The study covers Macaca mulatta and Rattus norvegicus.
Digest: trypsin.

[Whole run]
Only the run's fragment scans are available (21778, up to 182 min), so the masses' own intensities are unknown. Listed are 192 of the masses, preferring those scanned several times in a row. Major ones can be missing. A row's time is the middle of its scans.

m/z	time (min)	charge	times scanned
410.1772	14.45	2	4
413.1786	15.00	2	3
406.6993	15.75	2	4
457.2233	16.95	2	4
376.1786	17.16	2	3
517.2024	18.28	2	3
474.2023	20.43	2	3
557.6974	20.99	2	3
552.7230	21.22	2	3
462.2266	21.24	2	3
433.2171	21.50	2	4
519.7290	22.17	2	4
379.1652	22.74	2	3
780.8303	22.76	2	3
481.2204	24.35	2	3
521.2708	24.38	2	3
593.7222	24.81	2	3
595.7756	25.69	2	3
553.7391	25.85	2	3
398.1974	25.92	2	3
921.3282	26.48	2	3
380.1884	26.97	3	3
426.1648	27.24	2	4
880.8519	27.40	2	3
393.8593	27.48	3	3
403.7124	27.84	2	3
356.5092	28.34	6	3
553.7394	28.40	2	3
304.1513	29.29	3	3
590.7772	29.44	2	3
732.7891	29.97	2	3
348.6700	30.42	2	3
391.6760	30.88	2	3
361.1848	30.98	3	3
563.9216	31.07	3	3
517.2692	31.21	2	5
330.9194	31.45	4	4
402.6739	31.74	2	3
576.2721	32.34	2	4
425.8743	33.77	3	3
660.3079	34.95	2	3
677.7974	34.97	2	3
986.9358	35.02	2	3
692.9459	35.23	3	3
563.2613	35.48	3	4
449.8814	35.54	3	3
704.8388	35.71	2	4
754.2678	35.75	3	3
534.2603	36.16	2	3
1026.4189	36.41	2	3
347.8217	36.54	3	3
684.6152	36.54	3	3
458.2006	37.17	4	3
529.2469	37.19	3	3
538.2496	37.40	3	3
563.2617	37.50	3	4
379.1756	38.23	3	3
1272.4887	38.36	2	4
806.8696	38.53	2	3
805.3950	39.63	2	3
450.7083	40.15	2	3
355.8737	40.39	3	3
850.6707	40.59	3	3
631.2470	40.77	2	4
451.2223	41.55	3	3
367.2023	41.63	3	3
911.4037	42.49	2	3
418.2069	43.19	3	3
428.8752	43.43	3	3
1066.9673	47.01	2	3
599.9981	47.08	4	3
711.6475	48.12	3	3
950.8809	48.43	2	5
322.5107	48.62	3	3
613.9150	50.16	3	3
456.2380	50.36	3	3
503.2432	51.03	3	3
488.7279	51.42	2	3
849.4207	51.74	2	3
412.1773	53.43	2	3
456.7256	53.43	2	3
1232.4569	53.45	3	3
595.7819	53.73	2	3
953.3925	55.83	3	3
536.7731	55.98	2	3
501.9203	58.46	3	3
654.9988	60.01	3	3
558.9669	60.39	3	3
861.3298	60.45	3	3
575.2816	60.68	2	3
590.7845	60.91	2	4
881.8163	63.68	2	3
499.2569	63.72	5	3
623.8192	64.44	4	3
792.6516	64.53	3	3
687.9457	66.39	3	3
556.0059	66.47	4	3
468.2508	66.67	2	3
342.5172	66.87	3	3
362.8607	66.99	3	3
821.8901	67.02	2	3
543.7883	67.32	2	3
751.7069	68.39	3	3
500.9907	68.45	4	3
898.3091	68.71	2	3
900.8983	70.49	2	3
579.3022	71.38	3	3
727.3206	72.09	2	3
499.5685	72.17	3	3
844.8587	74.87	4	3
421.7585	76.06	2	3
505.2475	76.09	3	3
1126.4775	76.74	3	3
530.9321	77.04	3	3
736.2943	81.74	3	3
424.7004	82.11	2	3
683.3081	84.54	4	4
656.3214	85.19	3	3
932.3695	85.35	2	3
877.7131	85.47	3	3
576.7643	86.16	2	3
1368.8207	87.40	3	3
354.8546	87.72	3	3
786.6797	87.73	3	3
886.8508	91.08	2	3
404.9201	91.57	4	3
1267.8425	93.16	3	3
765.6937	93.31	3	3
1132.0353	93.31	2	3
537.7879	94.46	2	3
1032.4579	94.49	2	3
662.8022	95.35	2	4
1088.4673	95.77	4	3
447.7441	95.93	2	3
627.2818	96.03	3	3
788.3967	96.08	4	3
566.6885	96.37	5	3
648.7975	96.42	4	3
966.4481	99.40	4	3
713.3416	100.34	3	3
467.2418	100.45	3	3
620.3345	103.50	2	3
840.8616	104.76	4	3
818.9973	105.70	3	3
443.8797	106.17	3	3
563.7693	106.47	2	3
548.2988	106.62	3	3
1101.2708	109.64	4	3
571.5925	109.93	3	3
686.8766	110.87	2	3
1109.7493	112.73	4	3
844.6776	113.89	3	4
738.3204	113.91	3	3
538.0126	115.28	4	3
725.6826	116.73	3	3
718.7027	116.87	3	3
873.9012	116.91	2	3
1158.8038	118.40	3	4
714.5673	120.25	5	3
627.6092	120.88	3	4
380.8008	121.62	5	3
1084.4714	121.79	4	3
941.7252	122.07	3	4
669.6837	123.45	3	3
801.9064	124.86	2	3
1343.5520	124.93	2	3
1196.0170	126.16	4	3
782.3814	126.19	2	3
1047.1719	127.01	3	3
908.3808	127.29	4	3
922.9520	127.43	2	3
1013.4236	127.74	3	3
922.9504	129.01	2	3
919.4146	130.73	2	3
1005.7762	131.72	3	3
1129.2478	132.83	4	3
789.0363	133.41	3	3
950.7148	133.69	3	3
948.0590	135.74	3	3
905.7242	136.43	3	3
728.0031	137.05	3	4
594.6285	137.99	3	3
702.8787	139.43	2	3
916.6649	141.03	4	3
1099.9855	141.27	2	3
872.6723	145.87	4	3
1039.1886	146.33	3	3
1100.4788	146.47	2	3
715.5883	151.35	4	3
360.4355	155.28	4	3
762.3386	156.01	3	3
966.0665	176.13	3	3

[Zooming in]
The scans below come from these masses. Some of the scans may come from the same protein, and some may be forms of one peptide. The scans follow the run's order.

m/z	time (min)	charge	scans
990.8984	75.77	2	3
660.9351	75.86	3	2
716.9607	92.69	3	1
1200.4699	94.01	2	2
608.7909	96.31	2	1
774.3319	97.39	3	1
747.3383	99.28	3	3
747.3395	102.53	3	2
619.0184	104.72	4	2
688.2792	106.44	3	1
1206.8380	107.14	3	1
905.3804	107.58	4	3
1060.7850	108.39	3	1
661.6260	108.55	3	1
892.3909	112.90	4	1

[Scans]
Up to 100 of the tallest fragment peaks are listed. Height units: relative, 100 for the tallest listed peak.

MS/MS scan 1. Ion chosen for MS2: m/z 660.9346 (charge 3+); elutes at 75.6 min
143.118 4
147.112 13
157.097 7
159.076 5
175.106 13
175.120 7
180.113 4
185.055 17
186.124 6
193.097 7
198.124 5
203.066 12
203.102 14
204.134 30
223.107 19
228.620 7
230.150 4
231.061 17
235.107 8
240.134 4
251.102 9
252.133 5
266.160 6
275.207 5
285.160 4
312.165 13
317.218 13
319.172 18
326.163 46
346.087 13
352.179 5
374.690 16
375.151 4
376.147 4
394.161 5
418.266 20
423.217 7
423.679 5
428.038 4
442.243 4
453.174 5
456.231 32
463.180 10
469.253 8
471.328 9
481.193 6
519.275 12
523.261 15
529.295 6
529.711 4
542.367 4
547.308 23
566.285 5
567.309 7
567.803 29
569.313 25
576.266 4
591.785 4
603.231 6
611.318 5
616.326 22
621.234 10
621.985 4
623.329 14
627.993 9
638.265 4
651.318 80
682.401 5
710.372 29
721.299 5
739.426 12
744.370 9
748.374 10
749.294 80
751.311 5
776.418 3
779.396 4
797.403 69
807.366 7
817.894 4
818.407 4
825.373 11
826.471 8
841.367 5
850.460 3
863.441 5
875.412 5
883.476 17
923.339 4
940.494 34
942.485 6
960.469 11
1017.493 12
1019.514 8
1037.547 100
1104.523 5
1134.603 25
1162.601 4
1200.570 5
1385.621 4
Peptide: TTKS(+79.97)PS(+79.97)DSGYSYETIGK - likely; or TTKS(+79.97)PSDS(+79.97)GYSYETIGK - unlikely
Localization is not certain.
Source protein: Microtubule-associated protein 1B (EGK_16567, G7MU92)
Peak labels (best match): 797.403 [y7], 204.134 [y2], 710.372 [y6], 547.308 [y5], 418.266 [y4], 203.102 [b2], 147.112 [y1], 175.106 [a2], 317.218 [y3], 1017.493 [y9], 960.469 [y8], 157.097 [b3-H2O++], 186.124 [y2-H2O], 529.295 [y5-H2O], 481.193 [internal-SYET], 394.161 [internal-YET], 1104.523 [y10], 779.396 [y7-H2O], 1385.621 [y13-H3PO4], 376.147 [internal-YET-H2O]

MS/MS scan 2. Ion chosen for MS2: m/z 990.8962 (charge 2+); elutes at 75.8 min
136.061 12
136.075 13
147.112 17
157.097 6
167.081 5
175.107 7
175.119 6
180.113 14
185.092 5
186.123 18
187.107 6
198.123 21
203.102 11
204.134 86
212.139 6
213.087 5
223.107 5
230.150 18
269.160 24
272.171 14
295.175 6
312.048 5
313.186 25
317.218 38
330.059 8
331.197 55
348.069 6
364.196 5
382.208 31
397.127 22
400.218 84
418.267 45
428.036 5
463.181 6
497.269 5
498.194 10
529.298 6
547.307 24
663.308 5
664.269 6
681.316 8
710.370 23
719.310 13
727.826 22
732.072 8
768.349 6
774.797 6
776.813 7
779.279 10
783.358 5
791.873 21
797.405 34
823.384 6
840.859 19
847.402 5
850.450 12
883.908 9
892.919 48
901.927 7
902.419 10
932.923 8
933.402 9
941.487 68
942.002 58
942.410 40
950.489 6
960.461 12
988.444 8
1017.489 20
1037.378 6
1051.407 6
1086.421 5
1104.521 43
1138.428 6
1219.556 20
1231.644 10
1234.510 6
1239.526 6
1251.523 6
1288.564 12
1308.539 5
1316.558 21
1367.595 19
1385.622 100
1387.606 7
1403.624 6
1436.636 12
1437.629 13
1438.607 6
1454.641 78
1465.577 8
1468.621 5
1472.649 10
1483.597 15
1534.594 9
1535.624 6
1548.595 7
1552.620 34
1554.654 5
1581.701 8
Peptide: TTKS(+79.97)PS(+79.97)DSGYSYETIGK - confident
Source protein: Microtubule-associated protein 1B (EGK_16567, G7MU92)
Peak labels: 1385.622 [y13-H3PO4], 204.134 [y2], 400.218 [b4-H3PO4], 331.197 [b3], 418.267 [y4], 1104.521 [y10], 317.218 [y3], 1552.620 [y14-H3PO4], 797.405 [y7], 313.186 [b3-H2O], 547.307 [y5], 710.370 [y6], 1219.556 [y11], 1017.489 [y9], 840.859 [y15-H3PO4++], 230.150 [internal-TK], 186.123 [y2-H2O], 147.112 [y1], 1483.597 [y13], 136.075 [Y immonium], 1288.564 [y12-H3PO4], 960.461 [y8], 203.102 [b2], 498.194 [b4], 175.107 [a2], 776.813 [y14-H3PO4++], 187.107 [y2-NH3], 529.298 [y5-H2O], 212.139 [internal-TK-H2O], 664.269 [b6-H3PO4], 497.269 [b5-H3PO4], 1086.421 [b10-H3PO4], 185.092 [b2-H2O]

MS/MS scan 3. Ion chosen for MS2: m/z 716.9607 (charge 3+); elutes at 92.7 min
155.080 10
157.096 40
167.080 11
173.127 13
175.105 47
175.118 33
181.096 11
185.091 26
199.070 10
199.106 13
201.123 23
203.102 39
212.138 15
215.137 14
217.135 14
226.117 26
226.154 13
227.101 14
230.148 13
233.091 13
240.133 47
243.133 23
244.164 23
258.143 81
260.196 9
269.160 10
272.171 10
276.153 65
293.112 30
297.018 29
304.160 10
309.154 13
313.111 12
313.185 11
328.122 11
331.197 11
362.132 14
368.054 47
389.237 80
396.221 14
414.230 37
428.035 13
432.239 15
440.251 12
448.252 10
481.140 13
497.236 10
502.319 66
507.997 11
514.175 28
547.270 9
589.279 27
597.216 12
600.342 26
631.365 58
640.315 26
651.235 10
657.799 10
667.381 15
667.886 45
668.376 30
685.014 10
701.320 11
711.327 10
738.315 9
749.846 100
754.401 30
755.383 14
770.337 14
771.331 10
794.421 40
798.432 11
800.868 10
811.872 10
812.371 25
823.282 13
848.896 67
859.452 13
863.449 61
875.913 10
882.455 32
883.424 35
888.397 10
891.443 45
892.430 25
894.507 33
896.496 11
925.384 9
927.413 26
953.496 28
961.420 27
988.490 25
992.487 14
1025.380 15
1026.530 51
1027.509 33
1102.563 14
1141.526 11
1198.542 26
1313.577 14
Peptide: TTKT(+79.97)PEDGDYS(+79.97)YEIIEK - probable
Source protein: Microtubule-associated protein 1B (EGK_16567, G7MU92)
Peak labels: 258.143 [y2-H2O], 389.237 [y3], 502.319 [y4], 276.153 [y2], 863.449 [y7-H3PO4], 631.365 [y5], 1026.530 [y8-H3PO4], 175.105 [a2], 157.096 [b3-H2O++], 794.421 [y6], 203.102 [b2], 414.230 [b4-H3PO4], 514.175 [internal-PEDGD], 961.420 [y7], 185.091 [b2-H2O], 1198.542 [y10-H3PO4], 927.413 [b9-H3PO4], 640.315 [b6-H3PO4], 812.371 [b8-H3PO4], 1025.380 [b9], 1313.577 [y11-H3PO4], 770.337 [y13-H3PO4++], 313.185 [b3-H2O], 1141.526 [y9-H3PO4], 331.197 [b3], 738.315 [b6]

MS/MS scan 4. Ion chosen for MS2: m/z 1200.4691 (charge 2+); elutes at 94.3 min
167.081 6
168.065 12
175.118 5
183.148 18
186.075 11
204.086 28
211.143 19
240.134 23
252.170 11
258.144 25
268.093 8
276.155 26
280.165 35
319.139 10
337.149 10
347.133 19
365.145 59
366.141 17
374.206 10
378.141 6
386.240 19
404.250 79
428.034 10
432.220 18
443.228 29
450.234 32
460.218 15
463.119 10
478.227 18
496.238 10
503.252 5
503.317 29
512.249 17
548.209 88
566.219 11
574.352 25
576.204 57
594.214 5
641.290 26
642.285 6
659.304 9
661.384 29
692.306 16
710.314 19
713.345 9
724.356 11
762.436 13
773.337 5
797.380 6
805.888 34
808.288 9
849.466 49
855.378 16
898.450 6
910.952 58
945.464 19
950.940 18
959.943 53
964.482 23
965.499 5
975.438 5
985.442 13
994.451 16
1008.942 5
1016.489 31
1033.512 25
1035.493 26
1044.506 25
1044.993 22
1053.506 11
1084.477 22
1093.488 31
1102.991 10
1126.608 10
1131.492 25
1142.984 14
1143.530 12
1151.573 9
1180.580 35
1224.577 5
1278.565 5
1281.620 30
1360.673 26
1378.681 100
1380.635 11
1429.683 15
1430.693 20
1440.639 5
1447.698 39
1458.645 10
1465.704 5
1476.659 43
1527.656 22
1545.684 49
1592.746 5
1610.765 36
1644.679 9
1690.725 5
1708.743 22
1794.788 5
Peptide: ESS(+79.97)PLYS(+79.97)PTFS(+79.97)DSTSAVKEK - likely; or ES(+79.97)SPLYS(+79.97)PTFS(+79.97)DSTSAVKEK - unlikely
Localization is not certain.
Source protein: Microtubule-associated protein 1B (EGK_16567, G7MU92)
Peak labels (best match): 1378.681 [y13-H3PO4], 404.250 [y3], 576.204 [b5-H2O], 959.943 [y17-H3PO4++], 1545.684 [y14-H3PO4], 849.466 [y8], 1476.659 [y13], 1180.580 [y11-H3PO4], 1281.620 [y12-H3PO4], 661.384 [y6], 503.317 [y4], 276.155 [y2], 1131.492 [y10], 574.352 [y5], 1033.512 [y10-H3PO4], 258.144 [y2-H2O], 964.482 [y9], 1708.743 [y15-H3PO4], 386.240 [y3-H2O], 762.436 [y7], 566.219 [a5], 496.238 [b5-H3PO4], 1458.645 [y13-H2O], 374.206 [internal-PLY], 463.119 [b4-H2O], 659.304 [b6-H3PO4], 378.141 [internal-S(+79.97)PL], 1008.942 [y17++], 1278.565 [y11], 594.214 [b5], 773.337 [y14-H3PO4++]

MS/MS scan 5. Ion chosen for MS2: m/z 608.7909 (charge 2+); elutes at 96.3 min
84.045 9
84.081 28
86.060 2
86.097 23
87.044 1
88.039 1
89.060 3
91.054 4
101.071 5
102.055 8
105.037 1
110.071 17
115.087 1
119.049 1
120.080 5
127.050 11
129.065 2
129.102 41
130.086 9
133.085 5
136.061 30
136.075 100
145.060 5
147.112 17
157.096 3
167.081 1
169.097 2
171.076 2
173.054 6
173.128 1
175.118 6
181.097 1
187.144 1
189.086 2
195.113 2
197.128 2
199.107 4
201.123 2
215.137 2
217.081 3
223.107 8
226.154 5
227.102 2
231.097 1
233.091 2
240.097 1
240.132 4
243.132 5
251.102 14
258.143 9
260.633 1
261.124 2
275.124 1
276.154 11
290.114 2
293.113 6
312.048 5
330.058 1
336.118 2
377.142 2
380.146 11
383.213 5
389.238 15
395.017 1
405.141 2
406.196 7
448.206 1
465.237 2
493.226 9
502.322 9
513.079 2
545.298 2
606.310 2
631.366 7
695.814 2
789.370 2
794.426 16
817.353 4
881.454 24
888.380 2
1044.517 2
Compared with scan 3, this peptide measures about 932.29 Da lighter. Shared peaks include that scan's y2, y3, y4, y5 and y6.
Peptide: GDYSYEIIEK - confident
Source protein: Microtubule-associated protein 1B (EGK_16567, G7MU92)
Peak labels: 136.075 [Y immonium], 129.102 [y1-H2O], 84.081 [K-NH3 immonium], 881.454 [y7], 86.097 [L/I immonium], 147.112 [y1], 794.426 [y6], 389.238 [y3], 251.102 [internal-YS], 276.154 [y2], 380.146 [internal-SYE], 502.322 [y4], 84.045 [E-H2O immonium], 258.143 [y2-H2O], 493.226 [internal-SYEI], 130.086 [y1-NH3], 223.107 [internal-YS-CO], 102.055 [E immonium], 631.366 [y5], 406.196 [internal-YEI], 293.113 [internal-YE], 173.054 [b2], 145.060 [a2], 243.132 [internal-EI], 215.137 [internal-EI-CO], 1044.517 [y8], 405.141 [b4-H2O], 336.118 [b3], 233.091 [internal-YS-H2O], 88.039 [D immonium]

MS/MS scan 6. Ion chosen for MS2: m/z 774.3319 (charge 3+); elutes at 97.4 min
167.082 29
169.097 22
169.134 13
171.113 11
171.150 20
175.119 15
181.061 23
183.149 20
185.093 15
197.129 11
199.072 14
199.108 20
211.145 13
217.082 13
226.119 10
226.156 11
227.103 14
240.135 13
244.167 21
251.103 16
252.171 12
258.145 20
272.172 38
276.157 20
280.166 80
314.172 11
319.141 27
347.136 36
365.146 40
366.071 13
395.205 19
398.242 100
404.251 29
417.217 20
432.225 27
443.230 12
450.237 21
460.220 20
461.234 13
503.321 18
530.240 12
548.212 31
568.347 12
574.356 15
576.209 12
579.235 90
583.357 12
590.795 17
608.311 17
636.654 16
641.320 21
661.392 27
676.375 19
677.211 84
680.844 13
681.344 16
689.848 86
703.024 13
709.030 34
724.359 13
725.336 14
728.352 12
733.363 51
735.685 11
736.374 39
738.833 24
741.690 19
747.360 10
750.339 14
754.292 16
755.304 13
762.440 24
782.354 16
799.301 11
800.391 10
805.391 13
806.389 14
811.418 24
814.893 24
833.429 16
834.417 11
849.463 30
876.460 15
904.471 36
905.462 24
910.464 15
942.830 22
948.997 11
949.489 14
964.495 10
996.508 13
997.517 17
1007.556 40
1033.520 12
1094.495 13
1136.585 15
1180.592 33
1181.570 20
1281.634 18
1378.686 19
Peptide: ESS(+79.97)PLYSPTFS(+79.97)DSTSAVKEK at M+1 - probable
Source protein: Microtubule-associated protein 1B (EGK_16567, G7MU92)
Peak labels: 689.848 [y13-H3PO4++], 733.363 [y14-H3PO4++], 1180.592 [y11-H3PO4], 849.463 [y8], 404.251 [y3], 661.392 [y6], 738.833 [y13++], 762.440 [y7], 814.893 [y15-H3PO4++], 641.320 [y12-H3PO4++], 276.157 [y2], 258.145 [y2-H2O], 1378.686 [y13-H3PO4], 1281.634 [y12-H3PO4], 503.321 [y4], 590.795 [y11-H3PO4++], 782.354 [y14++], 574.356 [y5], 199.072 [b2-H2O], 366.071 [b3-H2O], 217.082 [b2], 1033.520 [y10-H3PO4], 576.209 [b5-H2O], 964.495 [y9]

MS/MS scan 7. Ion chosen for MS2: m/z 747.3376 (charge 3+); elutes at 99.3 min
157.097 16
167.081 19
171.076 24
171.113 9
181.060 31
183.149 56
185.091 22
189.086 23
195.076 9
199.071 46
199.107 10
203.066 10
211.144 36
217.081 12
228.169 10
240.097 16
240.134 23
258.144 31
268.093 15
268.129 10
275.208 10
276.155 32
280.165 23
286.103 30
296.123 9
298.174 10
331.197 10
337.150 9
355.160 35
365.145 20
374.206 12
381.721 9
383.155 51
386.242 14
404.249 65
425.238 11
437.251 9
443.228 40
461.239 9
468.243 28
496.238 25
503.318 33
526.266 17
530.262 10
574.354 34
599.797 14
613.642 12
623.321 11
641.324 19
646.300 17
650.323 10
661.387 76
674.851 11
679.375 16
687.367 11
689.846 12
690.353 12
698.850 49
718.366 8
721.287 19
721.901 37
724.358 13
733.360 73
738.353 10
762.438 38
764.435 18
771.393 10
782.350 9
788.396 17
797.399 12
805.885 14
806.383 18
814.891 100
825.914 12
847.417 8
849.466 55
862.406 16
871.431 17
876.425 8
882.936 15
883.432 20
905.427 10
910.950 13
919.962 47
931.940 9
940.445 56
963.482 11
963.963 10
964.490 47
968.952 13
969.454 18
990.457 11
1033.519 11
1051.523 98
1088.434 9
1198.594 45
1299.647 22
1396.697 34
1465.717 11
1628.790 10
Peptide: ESSPLYS(+79.97)PTFSDSTSAVKEK - confident
Source protein: Microtubule-associated protein 1B (EGK_16567, G7MU92)
Peak labels: 814.891 [y15-H3PO4++], 1051.523 [y10], 661.387 [y6], 733.360 [y14-H3PO4++], 404.249 [y3], 183.149 [internal-PL-CO], 849.466 [y8], 383.155 [b4-H2O], 698.850 [y13++], 964.490 [y9], 919.962 [y17-H3PO4++], 199.071 [b2-H2O], 1198.594 [y11], 762.438 [y7], 211.144 [internal-PL], 1396.697 [y13], 574.354 [y5], 503.318 [y4], 276.155 [y2], 258.144 [y2-H2O], 286.103 [b3-H2O], 496.238 [b5-H2O], 189.086 [a2], 280.165 [internal-SPL-H2O], 185.091 [internal-SP], 1299.647 [y12], 641.324 [y12-H2O++], 167.081 [internal-SP-H2O], 969.454 [y17++ isotope], 526.266 [y10++], 646.300 [y17+++], 871.431 [y16-H3PO4++], 157.097 [internal-SP-CO], 386.242 [y3-H2O], 599.797 [y11++], 968.952 [y17++], 690.353 [y13-H2O++ isotope], 217.081 [b2], 374.206 [internal-PLY], 689.846 [y13-H2O++], 425.238 [y8++], 963.482 [y18-H3PO4++], 1033.519 [y10-H2O], 1465.717 [y14-H3PO4], 298.174 [internal-SPL], 331.197 [y6++], 228.169 [internal-VK], 203.066 [internal-SD], 650.323 [y12++], 199.107 [internal-PT], 1628.790 [y15-H3PO4], 381.721 [y7++], 461.239 [internal-SPLY], 782.350 [y14++], 171.113 [internal-AV]

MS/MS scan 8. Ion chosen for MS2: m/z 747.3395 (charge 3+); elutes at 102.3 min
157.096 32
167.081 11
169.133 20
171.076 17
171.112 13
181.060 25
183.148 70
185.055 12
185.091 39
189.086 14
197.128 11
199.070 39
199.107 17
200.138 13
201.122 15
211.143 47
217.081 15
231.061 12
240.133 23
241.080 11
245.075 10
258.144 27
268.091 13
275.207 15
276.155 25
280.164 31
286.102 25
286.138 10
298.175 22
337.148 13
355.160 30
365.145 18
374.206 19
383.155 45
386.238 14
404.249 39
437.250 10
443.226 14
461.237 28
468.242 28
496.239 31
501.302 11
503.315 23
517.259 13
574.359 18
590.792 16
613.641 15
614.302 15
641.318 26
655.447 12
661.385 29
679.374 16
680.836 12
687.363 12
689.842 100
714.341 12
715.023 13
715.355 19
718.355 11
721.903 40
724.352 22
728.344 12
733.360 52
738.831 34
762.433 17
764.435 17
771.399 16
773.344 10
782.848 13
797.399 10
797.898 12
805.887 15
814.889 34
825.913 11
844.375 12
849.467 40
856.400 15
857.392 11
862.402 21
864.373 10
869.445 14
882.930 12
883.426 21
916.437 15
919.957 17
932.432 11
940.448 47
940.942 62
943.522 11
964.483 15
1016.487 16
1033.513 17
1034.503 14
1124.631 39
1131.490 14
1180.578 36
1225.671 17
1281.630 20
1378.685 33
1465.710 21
Same precursor as scan 7, but 3 min later. A modification may sit on another residue here, which would move the fragments between the two sites. Recurring here: that scan's y2, y3, y4, y5, y6, y7, y8 and y9.
Peptide: ESSPLYSPTFS(+79.97)DSTSAVKEK - confident
Source protein: Microtubule-associated protein 1B (EGK_16567, G7MU92)
Peak labels: 689.842 [y13-H3PO4++], 733.360 [y14-H3PO4++], 383.155 [b4-H2O], 849.467 [y8], 404.249 [y3], 199.070 [b2-H2O], 1180.578 [y11-H3PO4], 814.889 [y15-H3PO4++], 738.831 [y13++], 1378.685 [y13-H3PO4], 280.164 [internal-SPL-H2O], 496.239 [b5-H2O], 661.385 [y6], 461.237 [internal-SPLY], 258.144 [y2-H2O], 641.318 [y12-H3PO4++], 286.102 [b3-H2O], 276.155 [y2], 503.315 [y4], 298.175 [internal-SPL], 1465.710 [y14-H3PO4], 1281.630 [y12-H3PO4], 374.206 [internal-PLY], 574.359 [y5], 1033.513 [y10-H3PO4], 762.433 [y7], 919.957 [y17-H3PO4++], 590.792 [y11-H3PO4++], 217.081 [b2], 964.483 [y9], 189.086 [a2], 1131.490 [y10], 386.238 [y3-H2O], 517.259 [y10-H3PO4++], 286.138 [internal-SPT], 773.344 [y14-H2O++]

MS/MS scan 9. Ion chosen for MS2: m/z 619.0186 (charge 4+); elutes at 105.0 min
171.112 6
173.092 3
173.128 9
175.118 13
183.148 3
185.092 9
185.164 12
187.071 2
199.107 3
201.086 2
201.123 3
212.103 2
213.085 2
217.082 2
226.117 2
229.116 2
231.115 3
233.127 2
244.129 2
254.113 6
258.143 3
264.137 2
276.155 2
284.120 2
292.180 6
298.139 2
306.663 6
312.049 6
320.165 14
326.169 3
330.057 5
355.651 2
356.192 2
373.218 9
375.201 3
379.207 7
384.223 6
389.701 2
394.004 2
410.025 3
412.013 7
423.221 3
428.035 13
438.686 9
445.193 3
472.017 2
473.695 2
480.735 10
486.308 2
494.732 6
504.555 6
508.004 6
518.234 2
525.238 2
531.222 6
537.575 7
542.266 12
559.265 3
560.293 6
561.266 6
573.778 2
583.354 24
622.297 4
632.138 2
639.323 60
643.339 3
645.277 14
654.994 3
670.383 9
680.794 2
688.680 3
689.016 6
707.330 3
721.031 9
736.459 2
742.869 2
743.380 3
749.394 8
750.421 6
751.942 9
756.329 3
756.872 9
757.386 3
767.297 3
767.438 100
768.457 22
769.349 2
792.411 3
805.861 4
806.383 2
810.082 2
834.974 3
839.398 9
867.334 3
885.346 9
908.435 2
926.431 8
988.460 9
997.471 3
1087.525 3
Peptide: TAAC(+57.02)HTSSS(+79.97)PPIDAASAEPYGFR - possible; or TAAC(+57.02)HTSS(+79.97)SPPIDAASAEPYGFR - unlikely; or TAAC(+57.02)HTS(+79.97)SSPPIDAASAEPYGFR - unlikely
Localization is not certain.
Source protein: Microtubule-associated protein 1B (EGK_16567, G7MU92)
Peak labels (best match): 639.323 [y5], 320.165 [y5++], 175.118 [y1], 542.266 [y4], 839.398 [y7], 885.346 [b9-H3PO4], 926.431 [y8], 379.207 [y3], 622.297 [y5-NH3], 173.092 [b2], 997.471 [y9], 423.221 [internal-PPID], 326.169 [internal-PID], 226.117 [b3-H2O], 298.139 [internal-AEP], 244.129 [b3]

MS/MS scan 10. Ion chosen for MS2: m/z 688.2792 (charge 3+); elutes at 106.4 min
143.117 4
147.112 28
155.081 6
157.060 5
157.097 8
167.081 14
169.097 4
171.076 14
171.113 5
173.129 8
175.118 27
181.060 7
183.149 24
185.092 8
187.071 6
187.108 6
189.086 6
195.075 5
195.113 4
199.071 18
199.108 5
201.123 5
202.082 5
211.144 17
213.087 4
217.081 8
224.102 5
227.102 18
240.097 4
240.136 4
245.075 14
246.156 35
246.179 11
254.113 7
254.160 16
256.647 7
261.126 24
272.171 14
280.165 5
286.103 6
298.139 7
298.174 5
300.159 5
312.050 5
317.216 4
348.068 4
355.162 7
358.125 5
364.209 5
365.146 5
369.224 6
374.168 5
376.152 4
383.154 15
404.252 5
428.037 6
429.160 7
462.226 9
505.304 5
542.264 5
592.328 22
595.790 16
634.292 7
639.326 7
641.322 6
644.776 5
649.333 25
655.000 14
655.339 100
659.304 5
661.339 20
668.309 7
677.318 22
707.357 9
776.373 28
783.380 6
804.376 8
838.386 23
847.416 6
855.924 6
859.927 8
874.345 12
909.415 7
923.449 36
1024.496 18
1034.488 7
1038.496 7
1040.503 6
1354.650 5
Peptide: ESSPLYS(+79.97)PTFS(+79.97)DSTSAVK - probable
Source protein: Microtubule-associated protein 1B (EGK_16567, G7MU92)
Peak labels: 923.449 [y9-H3PO4], 147.112 [y1], 776.373 [y8-H3PO4], 677.318 [b6], 592.328 [y6], 1024.496 [y10-H3PO4], 199.071 [b2-H2O], 383.154 [b4-H2O], 874.345 [y8], 246.179 [y2], 707.357 [y7], 462.226 [y9-H3PO4++], 217.081 [b2], 429.160 [y8-NH3++], 189.086 [a2], 286.103 [b3-H2O], 644.776 [y12-H3PO4++], 505.304 [y5], 659.304 [b6-H2O], 298.174 [internal-SPL], 280.165 [internal-SPL-H2O], 404.252 [y4], 317.216 [y3]

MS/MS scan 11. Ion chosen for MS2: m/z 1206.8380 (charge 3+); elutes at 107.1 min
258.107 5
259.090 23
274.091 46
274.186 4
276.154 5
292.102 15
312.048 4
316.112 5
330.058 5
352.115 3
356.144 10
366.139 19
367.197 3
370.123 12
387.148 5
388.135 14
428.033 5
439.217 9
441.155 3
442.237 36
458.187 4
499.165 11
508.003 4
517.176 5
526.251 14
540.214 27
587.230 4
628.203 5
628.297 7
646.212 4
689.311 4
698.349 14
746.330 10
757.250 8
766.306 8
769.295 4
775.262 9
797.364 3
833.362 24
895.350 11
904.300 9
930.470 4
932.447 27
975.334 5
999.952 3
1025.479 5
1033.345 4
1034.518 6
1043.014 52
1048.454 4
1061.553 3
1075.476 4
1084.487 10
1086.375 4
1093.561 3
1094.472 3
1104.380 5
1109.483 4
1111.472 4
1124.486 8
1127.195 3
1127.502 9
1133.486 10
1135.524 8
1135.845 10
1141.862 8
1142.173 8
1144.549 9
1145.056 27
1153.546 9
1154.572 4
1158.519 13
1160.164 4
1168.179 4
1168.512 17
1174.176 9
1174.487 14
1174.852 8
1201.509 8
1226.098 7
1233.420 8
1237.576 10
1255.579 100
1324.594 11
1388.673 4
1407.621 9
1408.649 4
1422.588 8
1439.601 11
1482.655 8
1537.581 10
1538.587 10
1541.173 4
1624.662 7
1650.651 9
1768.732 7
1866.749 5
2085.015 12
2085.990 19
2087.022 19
Peptide: TTRT(+79.97)PEEGGYSYDISEKTTS(+79.97)PPEVSGYSYEK - likely; or T(+79.97)TRTPEEGGYSYDISEKTTS(+79.97)PPEVSGYSYEK - unlikely; or TT(+79.97)RTPEEGGYSYDISEKTTS(+79.97)PPEVSGYSYEK - unlikely
Localization is not certain.
Source protein: Microtubule-associated protein 1B (EGK_16567, G7MU92)
Peak labels (best match): 1255.579 [y11], 442.237 [b4-H3PO4], 932.447 [y8], 540.214 [b4], 833.362 [y7], 526.251 [y4], 1158.519 [y10], 1439.601 [b13-H3PO4], 1324.594 [b12-H3PO4], 895.350 [b7], 1538.587 [b13 isotope], 1133.486 [b20-H3PO4++], 1537.581 [b13], 356.144 [internal-PEE], 1237.576 [y11-H2O], 746.330 [y6], 1174.176 [prec-H3PO4+++], 1650.651 [b14], 439.217 [y3], 1422.588 [y12], 766.306 [b6], 628.297 [y11++], 1768.732 [b16-H3PO4], 1624.662 [y14], 316.112 [internal-EEG], 1866.749 [b16], 276.154 [y2], 1048.454 [b18++], 769.295 [b13++], 689.311 [y5], 797.364 [b7-H3PO4]

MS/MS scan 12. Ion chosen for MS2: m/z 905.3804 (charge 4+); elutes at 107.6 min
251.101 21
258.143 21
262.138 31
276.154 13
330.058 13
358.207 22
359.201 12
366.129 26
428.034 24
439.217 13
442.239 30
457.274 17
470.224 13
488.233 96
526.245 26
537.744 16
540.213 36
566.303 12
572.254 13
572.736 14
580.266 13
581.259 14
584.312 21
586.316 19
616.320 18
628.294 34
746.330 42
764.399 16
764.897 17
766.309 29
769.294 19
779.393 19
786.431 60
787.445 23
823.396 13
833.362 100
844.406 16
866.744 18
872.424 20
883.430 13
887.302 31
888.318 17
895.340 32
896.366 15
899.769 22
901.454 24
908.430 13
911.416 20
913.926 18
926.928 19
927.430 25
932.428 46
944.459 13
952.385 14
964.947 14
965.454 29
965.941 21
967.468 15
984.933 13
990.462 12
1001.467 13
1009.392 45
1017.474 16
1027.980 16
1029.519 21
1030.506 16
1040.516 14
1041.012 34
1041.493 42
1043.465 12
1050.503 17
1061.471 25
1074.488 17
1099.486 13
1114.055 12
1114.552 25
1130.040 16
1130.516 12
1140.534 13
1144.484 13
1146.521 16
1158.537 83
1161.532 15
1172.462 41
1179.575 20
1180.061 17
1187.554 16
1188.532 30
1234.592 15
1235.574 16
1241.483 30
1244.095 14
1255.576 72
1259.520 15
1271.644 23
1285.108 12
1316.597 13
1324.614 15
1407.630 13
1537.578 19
Peptide: TTRT(+79.97)PEEGGYSYDISEKTTS(+79.97)PPEVSGYSYEK - possible; or T(+79.97)TRTPEEGGYSYDISEKTTS(+79.97)PPEVSGYSYEK - unlikely; or TTRT(+79.97)PEEGGYSYDIS(+79.97)EKTTSPPEVSGYSYEK - unlikely; or TTRT(+79.97)PEEGGYSYDISEKT(+79.97)TSPPEVSGYSYEK - unlikely
Localization is not certain.
Source protein: Microtubule-associated protein 1B (EGK_16567, G7MU92)
Peak labels (best match): 833.362 [y7], 1158.537 [y10], 1255.576 [y11], 932.428 [y8], 1009.392 [b9], 746.330 [y6], 1172.462 [b10], 540.213 [b4], 628.294 [y11++], 895.340 [b7], 1241.483 [b11-H2O], 442.239 [b4-H3PO4], 766.309 [b6], 526.245 [y4], 366.129 [internal-SYD], 1061.471 [y9], 251.101 [internal-YS], 258.143 [y2-H2O], 911.416 [b9-H3PO4], 1537.578 [b13], 769.294 [b13++], 1074.488 [b10-H3PO4], 537.744 [b10-H3PO4++], 1324.614 [y12-H3PO4], 1161.532 [b11-H3PO4], 896.366 [b23+++], 581.259 [b11-H3PO4++], 952.385 [b8], 1140.534 [y10-H2O], 276.154 [y2], 984.933 [y17++], 439.217 [y3], 470.224 [internal-PEVSG], 359.201 [b3], 1043.465 [y9-H2O]

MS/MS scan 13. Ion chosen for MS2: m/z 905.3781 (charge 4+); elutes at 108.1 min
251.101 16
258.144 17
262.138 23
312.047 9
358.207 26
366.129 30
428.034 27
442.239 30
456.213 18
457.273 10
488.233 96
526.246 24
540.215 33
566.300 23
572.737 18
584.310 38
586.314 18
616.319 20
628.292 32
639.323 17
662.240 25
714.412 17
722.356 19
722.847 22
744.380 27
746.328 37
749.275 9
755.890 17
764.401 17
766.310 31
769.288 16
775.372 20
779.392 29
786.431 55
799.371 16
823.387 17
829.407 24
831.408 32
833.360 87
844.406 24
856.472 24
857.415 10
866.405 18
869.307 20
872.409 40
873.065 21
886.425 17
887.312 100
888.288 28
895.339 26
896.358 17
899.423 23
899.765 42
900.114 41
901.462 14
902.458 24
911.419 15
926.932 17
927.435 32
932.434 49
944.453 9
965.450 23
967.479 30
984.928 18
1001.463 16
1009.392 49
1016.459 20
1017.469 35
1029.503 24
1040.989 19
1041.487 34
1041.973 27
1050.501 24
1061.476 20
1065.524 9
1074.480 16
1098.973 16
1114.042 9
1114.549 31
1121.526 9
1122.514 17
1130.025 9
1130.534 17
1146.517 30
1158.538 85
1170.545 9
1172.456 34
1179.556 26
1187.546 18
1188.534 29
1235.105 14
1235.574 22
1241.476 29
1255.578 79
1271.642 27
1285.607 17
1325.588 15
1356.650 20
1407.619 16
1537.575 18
Peptide: TTRT(+79.97)PEEGGYSYDISEKTTS(+79.97)PPEVSGYSYEK - unlikely; or T(+79.97)TRTPEEGGYSYDISEKTTS(+79.97)PPEVSGYSYEK - unlikely; or TT(+79.97)RTPEEGGYSYDISEKTTS(+79.97)PPEVSGYSYEK - unlikely; or TTRT(+79.97)PEEGGYSYDISEKT(+79.97)TSPPEVSGYSYEK - unlikely
Localization is not certain.
Source protein: Microtubule-associated protein 1B (EGK_16567, G7MU92), if the peptide is right
Peak labels (best match): 833.360 [y7], 1158.538 [y10], 1255.578 [y11], 1009.392 [b9], 932.434 [y8], 746.328 [y6], 1172.456 [b10], 540.215 [b4], 628.292 [y11++], 766.310 [b6], 442.239 [b4-H3PO4], 366.129 [internal-SYD], 1241.476 [b11-H2O], 895.339 [b7], 526.246 [y4], 1061.476 [y9], 1537.575 [b13], 984.928 [y17++], 456.213 [b9-H3PO4++], 896.358 [b23+++], 258.144 [y2-H2O], 769.288 [b13++], 1098.973 [b19++], 1074.480 [b10-H3PO4], 911.419 [b9-H3PO4], 749.275 [b6-NH3]

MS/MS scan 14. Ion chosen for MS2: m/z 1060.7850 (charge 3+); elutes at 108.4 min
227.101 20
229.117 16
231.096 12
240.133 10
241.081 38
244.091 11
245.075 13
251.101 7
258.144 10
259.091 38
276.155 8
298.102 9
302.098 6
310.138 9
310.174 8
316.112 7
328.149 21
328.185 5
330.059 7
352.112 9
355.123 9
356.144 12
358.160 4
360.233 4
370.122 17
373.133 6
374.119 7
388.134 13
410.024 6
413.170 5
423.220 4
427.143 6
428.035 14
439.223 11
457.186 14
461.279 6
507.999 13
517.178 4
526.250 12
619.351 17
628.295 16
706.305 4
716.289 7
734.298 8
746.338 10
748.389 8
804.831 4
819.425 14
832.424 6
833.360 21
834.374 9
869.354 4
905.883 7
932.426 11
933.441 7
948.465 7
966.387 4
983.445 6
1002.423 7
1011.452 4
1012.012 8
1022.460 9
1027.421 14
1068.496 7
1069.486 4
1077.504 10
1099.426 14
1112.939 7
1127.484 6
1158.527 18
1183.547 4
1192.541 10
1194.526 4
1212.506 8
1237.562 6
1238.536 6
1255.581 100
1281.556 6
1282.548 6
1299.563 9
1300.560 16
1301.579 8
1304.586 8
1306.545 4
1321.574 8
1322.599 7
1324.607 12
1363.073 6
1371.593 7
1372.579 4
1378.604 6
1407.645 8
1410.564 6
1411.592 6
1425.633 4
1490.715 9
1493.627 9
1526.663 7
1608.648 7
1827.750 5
Peptide: TPEEGGYSYDISEKTTS(+79.97)PPEVSGYSYEK - probable; or TPEEGGYSYDISEKT(+79.97)TSPPEVSGYSYEK - unlikely
Localization is not certain.
Source protein: Microtubule-associated protein 1B (EGK_16567, G7MU92)
Peak labels (best match): 1255.581 [y11], 833.360 [y7], 328.149 [b3], 1158.527 [y10], 628.295 [y11++], 457.186 [b4], 1099.426 [b10], 526.250 [y4], 356.144 [internal-PEE], 1324.607 [y12-H3PO4], 932.426 [y8], 244.091 [internal-EGG], 439.223 [y3], 258.144 [y2-H2O], 746.338 [y6], 298.102 [internal-EEG-H2O], 1299.563 [b12], 310.138 [b3-H2O], 1212.506 [b11], 276.155 [y2], 734.298 [b7], 1371.593 [b25++], 316.112 [internal-EEG], 1322.599 [b25-H3PO4++], 716.289 [b7-H2O], 1237.562 [y11-H2O], 1238.536 [y11-NH3], 1363.073 [b25-NH3++], 1410.564 [b13-H2O], 373.133 [internal-EEGG], 1011.452 [b19-H3PO4++], 966.387 [b9-H2O], 1425.633 [y13-H3PO4], 706.305 [a7], 423.220 [internal-PPEV]

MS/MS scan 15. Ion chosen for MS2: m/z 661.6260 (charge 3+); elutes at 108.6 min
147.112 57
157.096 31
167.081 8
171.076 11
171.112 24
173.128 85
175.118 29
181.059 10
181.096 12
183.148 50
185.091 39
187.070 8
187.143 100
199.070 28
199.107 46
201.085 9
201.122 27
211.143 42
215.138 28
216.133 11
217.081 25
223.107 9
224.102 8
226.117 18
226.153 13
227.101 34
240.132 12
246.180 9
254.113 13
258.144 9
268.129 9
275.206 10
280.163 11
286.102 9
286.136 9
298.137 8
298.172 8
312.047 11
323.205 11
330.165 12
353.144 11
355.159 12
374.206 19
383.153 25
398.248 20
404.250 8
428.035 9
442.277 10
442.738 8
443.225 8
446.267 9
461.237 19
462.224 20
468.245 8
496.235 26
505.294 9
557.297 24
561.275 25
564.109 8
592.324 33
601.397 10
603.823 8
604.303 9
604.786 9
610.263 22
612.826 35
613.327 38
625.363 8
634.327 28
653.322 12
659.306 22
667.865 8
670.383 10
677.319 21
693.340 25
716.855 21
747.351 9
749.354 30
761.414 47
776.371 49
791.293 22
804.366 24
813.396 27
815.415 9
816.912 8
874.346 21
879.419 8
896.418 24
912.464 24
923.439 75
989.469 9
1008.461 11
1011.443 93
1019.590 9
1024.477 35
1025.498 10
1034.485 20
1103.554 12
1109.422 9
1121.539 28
Compared with scan 10, the neutral mass is about 79.96 Da lighter. Recurring here: that scan's b2, b6, y1, y2, y4, y5, y6 and y8.
Peptide: ESSPLYSPTFS(+79.97)DSTSAVK - probable
Source protein: Microtubule-associated protein 1B (EGK_16567, G7MU92)
Peak labels: 923.439 [y9-H3PO4], 147.112 [y1], 776.371 [y8-H3PO4], 1024.477 [y10-H3PO4], 592.324 [y6], 199.070 [b2-H2O], 1121.539 [y11-H3PO4], 496.235 [b5-H2O], 561.275 [y11-H3PO4++], 217.081 [b2], 383.153 [b4-H2O], 610.263 [y11++], 659.306 [b6-H2O], 677.319 [b6], 874.346 [y8], 462.224 [y9-H3PO4++], 461.237 [internal-SPLY], 374.206 [internal-PLY], 240.132 [internal-SAV-H2O], 280.163 [internal-SPL-H2O], 604.786 [y12-H3PO4++], 268.129 [internal-SPT-H2O], 286.102 [b3-H2O], 246.180 [y2], 286.136 [internal-SPT], 505.294 [y5], 258.144 [internal-SAV], 298.172 [internal-SPL], 404.250 [y4]

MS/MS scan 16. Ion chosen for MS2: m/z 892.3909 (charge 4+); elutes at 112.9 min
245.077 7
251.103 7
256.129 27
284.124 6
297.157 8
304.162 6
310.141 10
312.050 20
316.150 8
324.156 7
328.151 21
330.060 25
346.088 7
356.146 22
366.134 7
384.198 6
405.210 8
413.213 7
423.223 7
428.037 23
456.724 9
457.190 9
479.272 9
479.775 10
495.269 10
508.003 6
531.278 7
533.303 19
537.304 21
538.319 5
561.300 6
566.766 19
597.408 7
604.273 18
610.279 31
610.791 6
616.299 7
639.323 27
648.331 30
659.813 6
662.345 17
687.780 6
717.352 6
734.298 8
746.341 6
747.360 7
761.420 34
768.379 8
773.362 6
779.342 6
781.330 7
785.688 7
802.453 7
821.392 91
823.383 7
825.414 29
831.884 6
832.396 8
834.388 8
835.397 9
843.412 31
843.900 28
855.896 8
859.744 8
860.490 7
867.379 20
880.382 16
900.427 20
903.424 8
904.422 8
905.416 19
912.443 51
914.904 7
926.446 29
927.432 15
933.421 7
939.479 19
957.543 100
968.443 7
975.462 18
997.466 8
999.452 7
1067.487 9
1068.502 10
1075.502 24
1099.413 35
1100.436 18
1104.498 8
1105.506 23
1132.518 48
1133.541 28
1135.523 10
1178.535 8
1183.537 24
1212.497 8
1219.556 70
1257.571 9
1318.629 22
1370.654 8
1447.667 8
Compared with scan 14, this peptide measures about 386.20 Da heavier. The peaks in common include that scan's b3, b4, b7, b10 and b11. Moved by the same mass: scan 14's y2 to 662.345 (y5 here), y3 to 825.414 (y6 here), y4 to 912.443 (y7 here), y6 to 1132.518 (y9 here), y7 to 1219.556 (y10 here).
Peptide: TPEEGGYSYDISEKTTS(+79.97)PPEVSGYSYEKTER - probable
Source protein: Microtubule-associated protein 1B (EGK_16567, G7MU92)
Peak labels: 821.392 [y14++], 1219.556 [y10], 912.443 [y7], 1132.518 [y9], 1099.413 [b10], 610.279 [y10++], 825.414 [y6], 1075.502 [y8], 1318.629 [y11], 356.146 [internal-PEE], 328.151 [b3], 533.303 [y4], 566.766 [y9++], 662.345 [y5], 310.141 [b3-H2O], 456.724 [y7++], 457.190 [b4], 405.210 [y3], 316.150 [internal-DIS], 1447.667 [y12], 1212.497 [b11], 734.298 [b7], 855.896 [y15-H3PO4++], 999.452 [y25+++], 423.223 [internal-PPEV], 413.213 [y6++], 785.688 [y20+++], 823.383 [y21+++], 324.156 [internal-PPE], 304.162 [y2], 659.813 [y11++]

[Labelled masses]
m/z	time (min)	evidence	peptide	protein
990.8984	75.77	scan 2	TTKS(+79.97)PS(+79.97)DSGYSYETIGK	Microtubule-associated protein 1B (G7MU92)
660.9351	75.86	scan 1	TTKS(+79.97)PS(+79.97)DSGYSYETIGK (site uncertain)	Microtubule-associated protein 1B (G7MU92)
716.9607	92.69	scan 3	TTKT(+79.97)PEDGDYS(+79.97)YEIIEK	Microtubule-associated protein 1B (G7MU92)
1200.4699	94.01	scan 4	ESS(+79.97)PLYS(+79.97)PTFS(+79.97)DSTSAVKEK (site uncertain)	Microtubule-associated protein 1B (G7MU92)
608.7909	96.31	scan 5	GDYSYEIIEK	Microtubule-associated protein 1B (G7MU92)
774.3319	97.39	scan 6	ESS(+79.97)PLYSPTFS(+79.97)DSTSAVKEK at M+1	Microtubule-associated protein 1B (G7MU92)
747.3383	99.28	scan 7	ESSPLYS(+79.97)PTFSDSTSAVKEK	Microtubule-associated protein 1B (G7MU92)
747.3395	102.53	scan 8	ESSPLYSPTFS(+79.97)DSTSAVKEK	Microtubule-associated protein 1B (G7MU92)
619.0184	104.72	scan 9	TAAC(+57.02)HTSSS(+79.97)PPIDAASAEPYGFR (site uncertain)	Microtubule-associated protein 1B (G7MU92)
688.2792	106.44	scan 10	ESSPLYS(+79.97)PTFS(+79.97)DSTSAVK	Microtubule-associated protein 1B (G7MU92)
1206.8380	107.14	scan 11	TTRT(+79.97)PEEGGYSYDISEKTTS(+79.97)PPEVSGYSYEK (site uncertain)	Microtubule-associated protein 1B (G7MU92)
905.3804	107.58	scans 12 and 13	TTRT(+79.97)PEEGGYSYDISEKTTS(+79.97)PPEVSGYSYEK (site uncertain)	Microtubule-associated protein 1B (G7MU92)
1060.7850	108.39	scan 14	TPEEGGYSYDISEKTTS(+79.97)PPEVSGYSYEK (site uncertain)	Microtubule-associated protein 1B (G7MU92)
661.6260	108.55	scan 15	ESSPLYSPTFS(+79.97)DSTSAVK	Microtubule-associated protein 1B (G7MU92)
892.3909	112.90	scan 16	TPEEGGYSYDISEKTTS(+79.97)PPEVSGYSYEKTER	Microtubule-associated protein 1B (G7MU92)

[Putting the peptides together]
- Scans 1, 2, 3, 4, 5, 6, 7, 8, 9, 10, 11, 12, 14, 15 and 16: 9 peptides of Microtubule-associated protein 1B (EGK_16567, G7MU92). These scans cover residues 1791-1833 and 1912-1979 of its 2468 residues. Scan 13 may belong here too.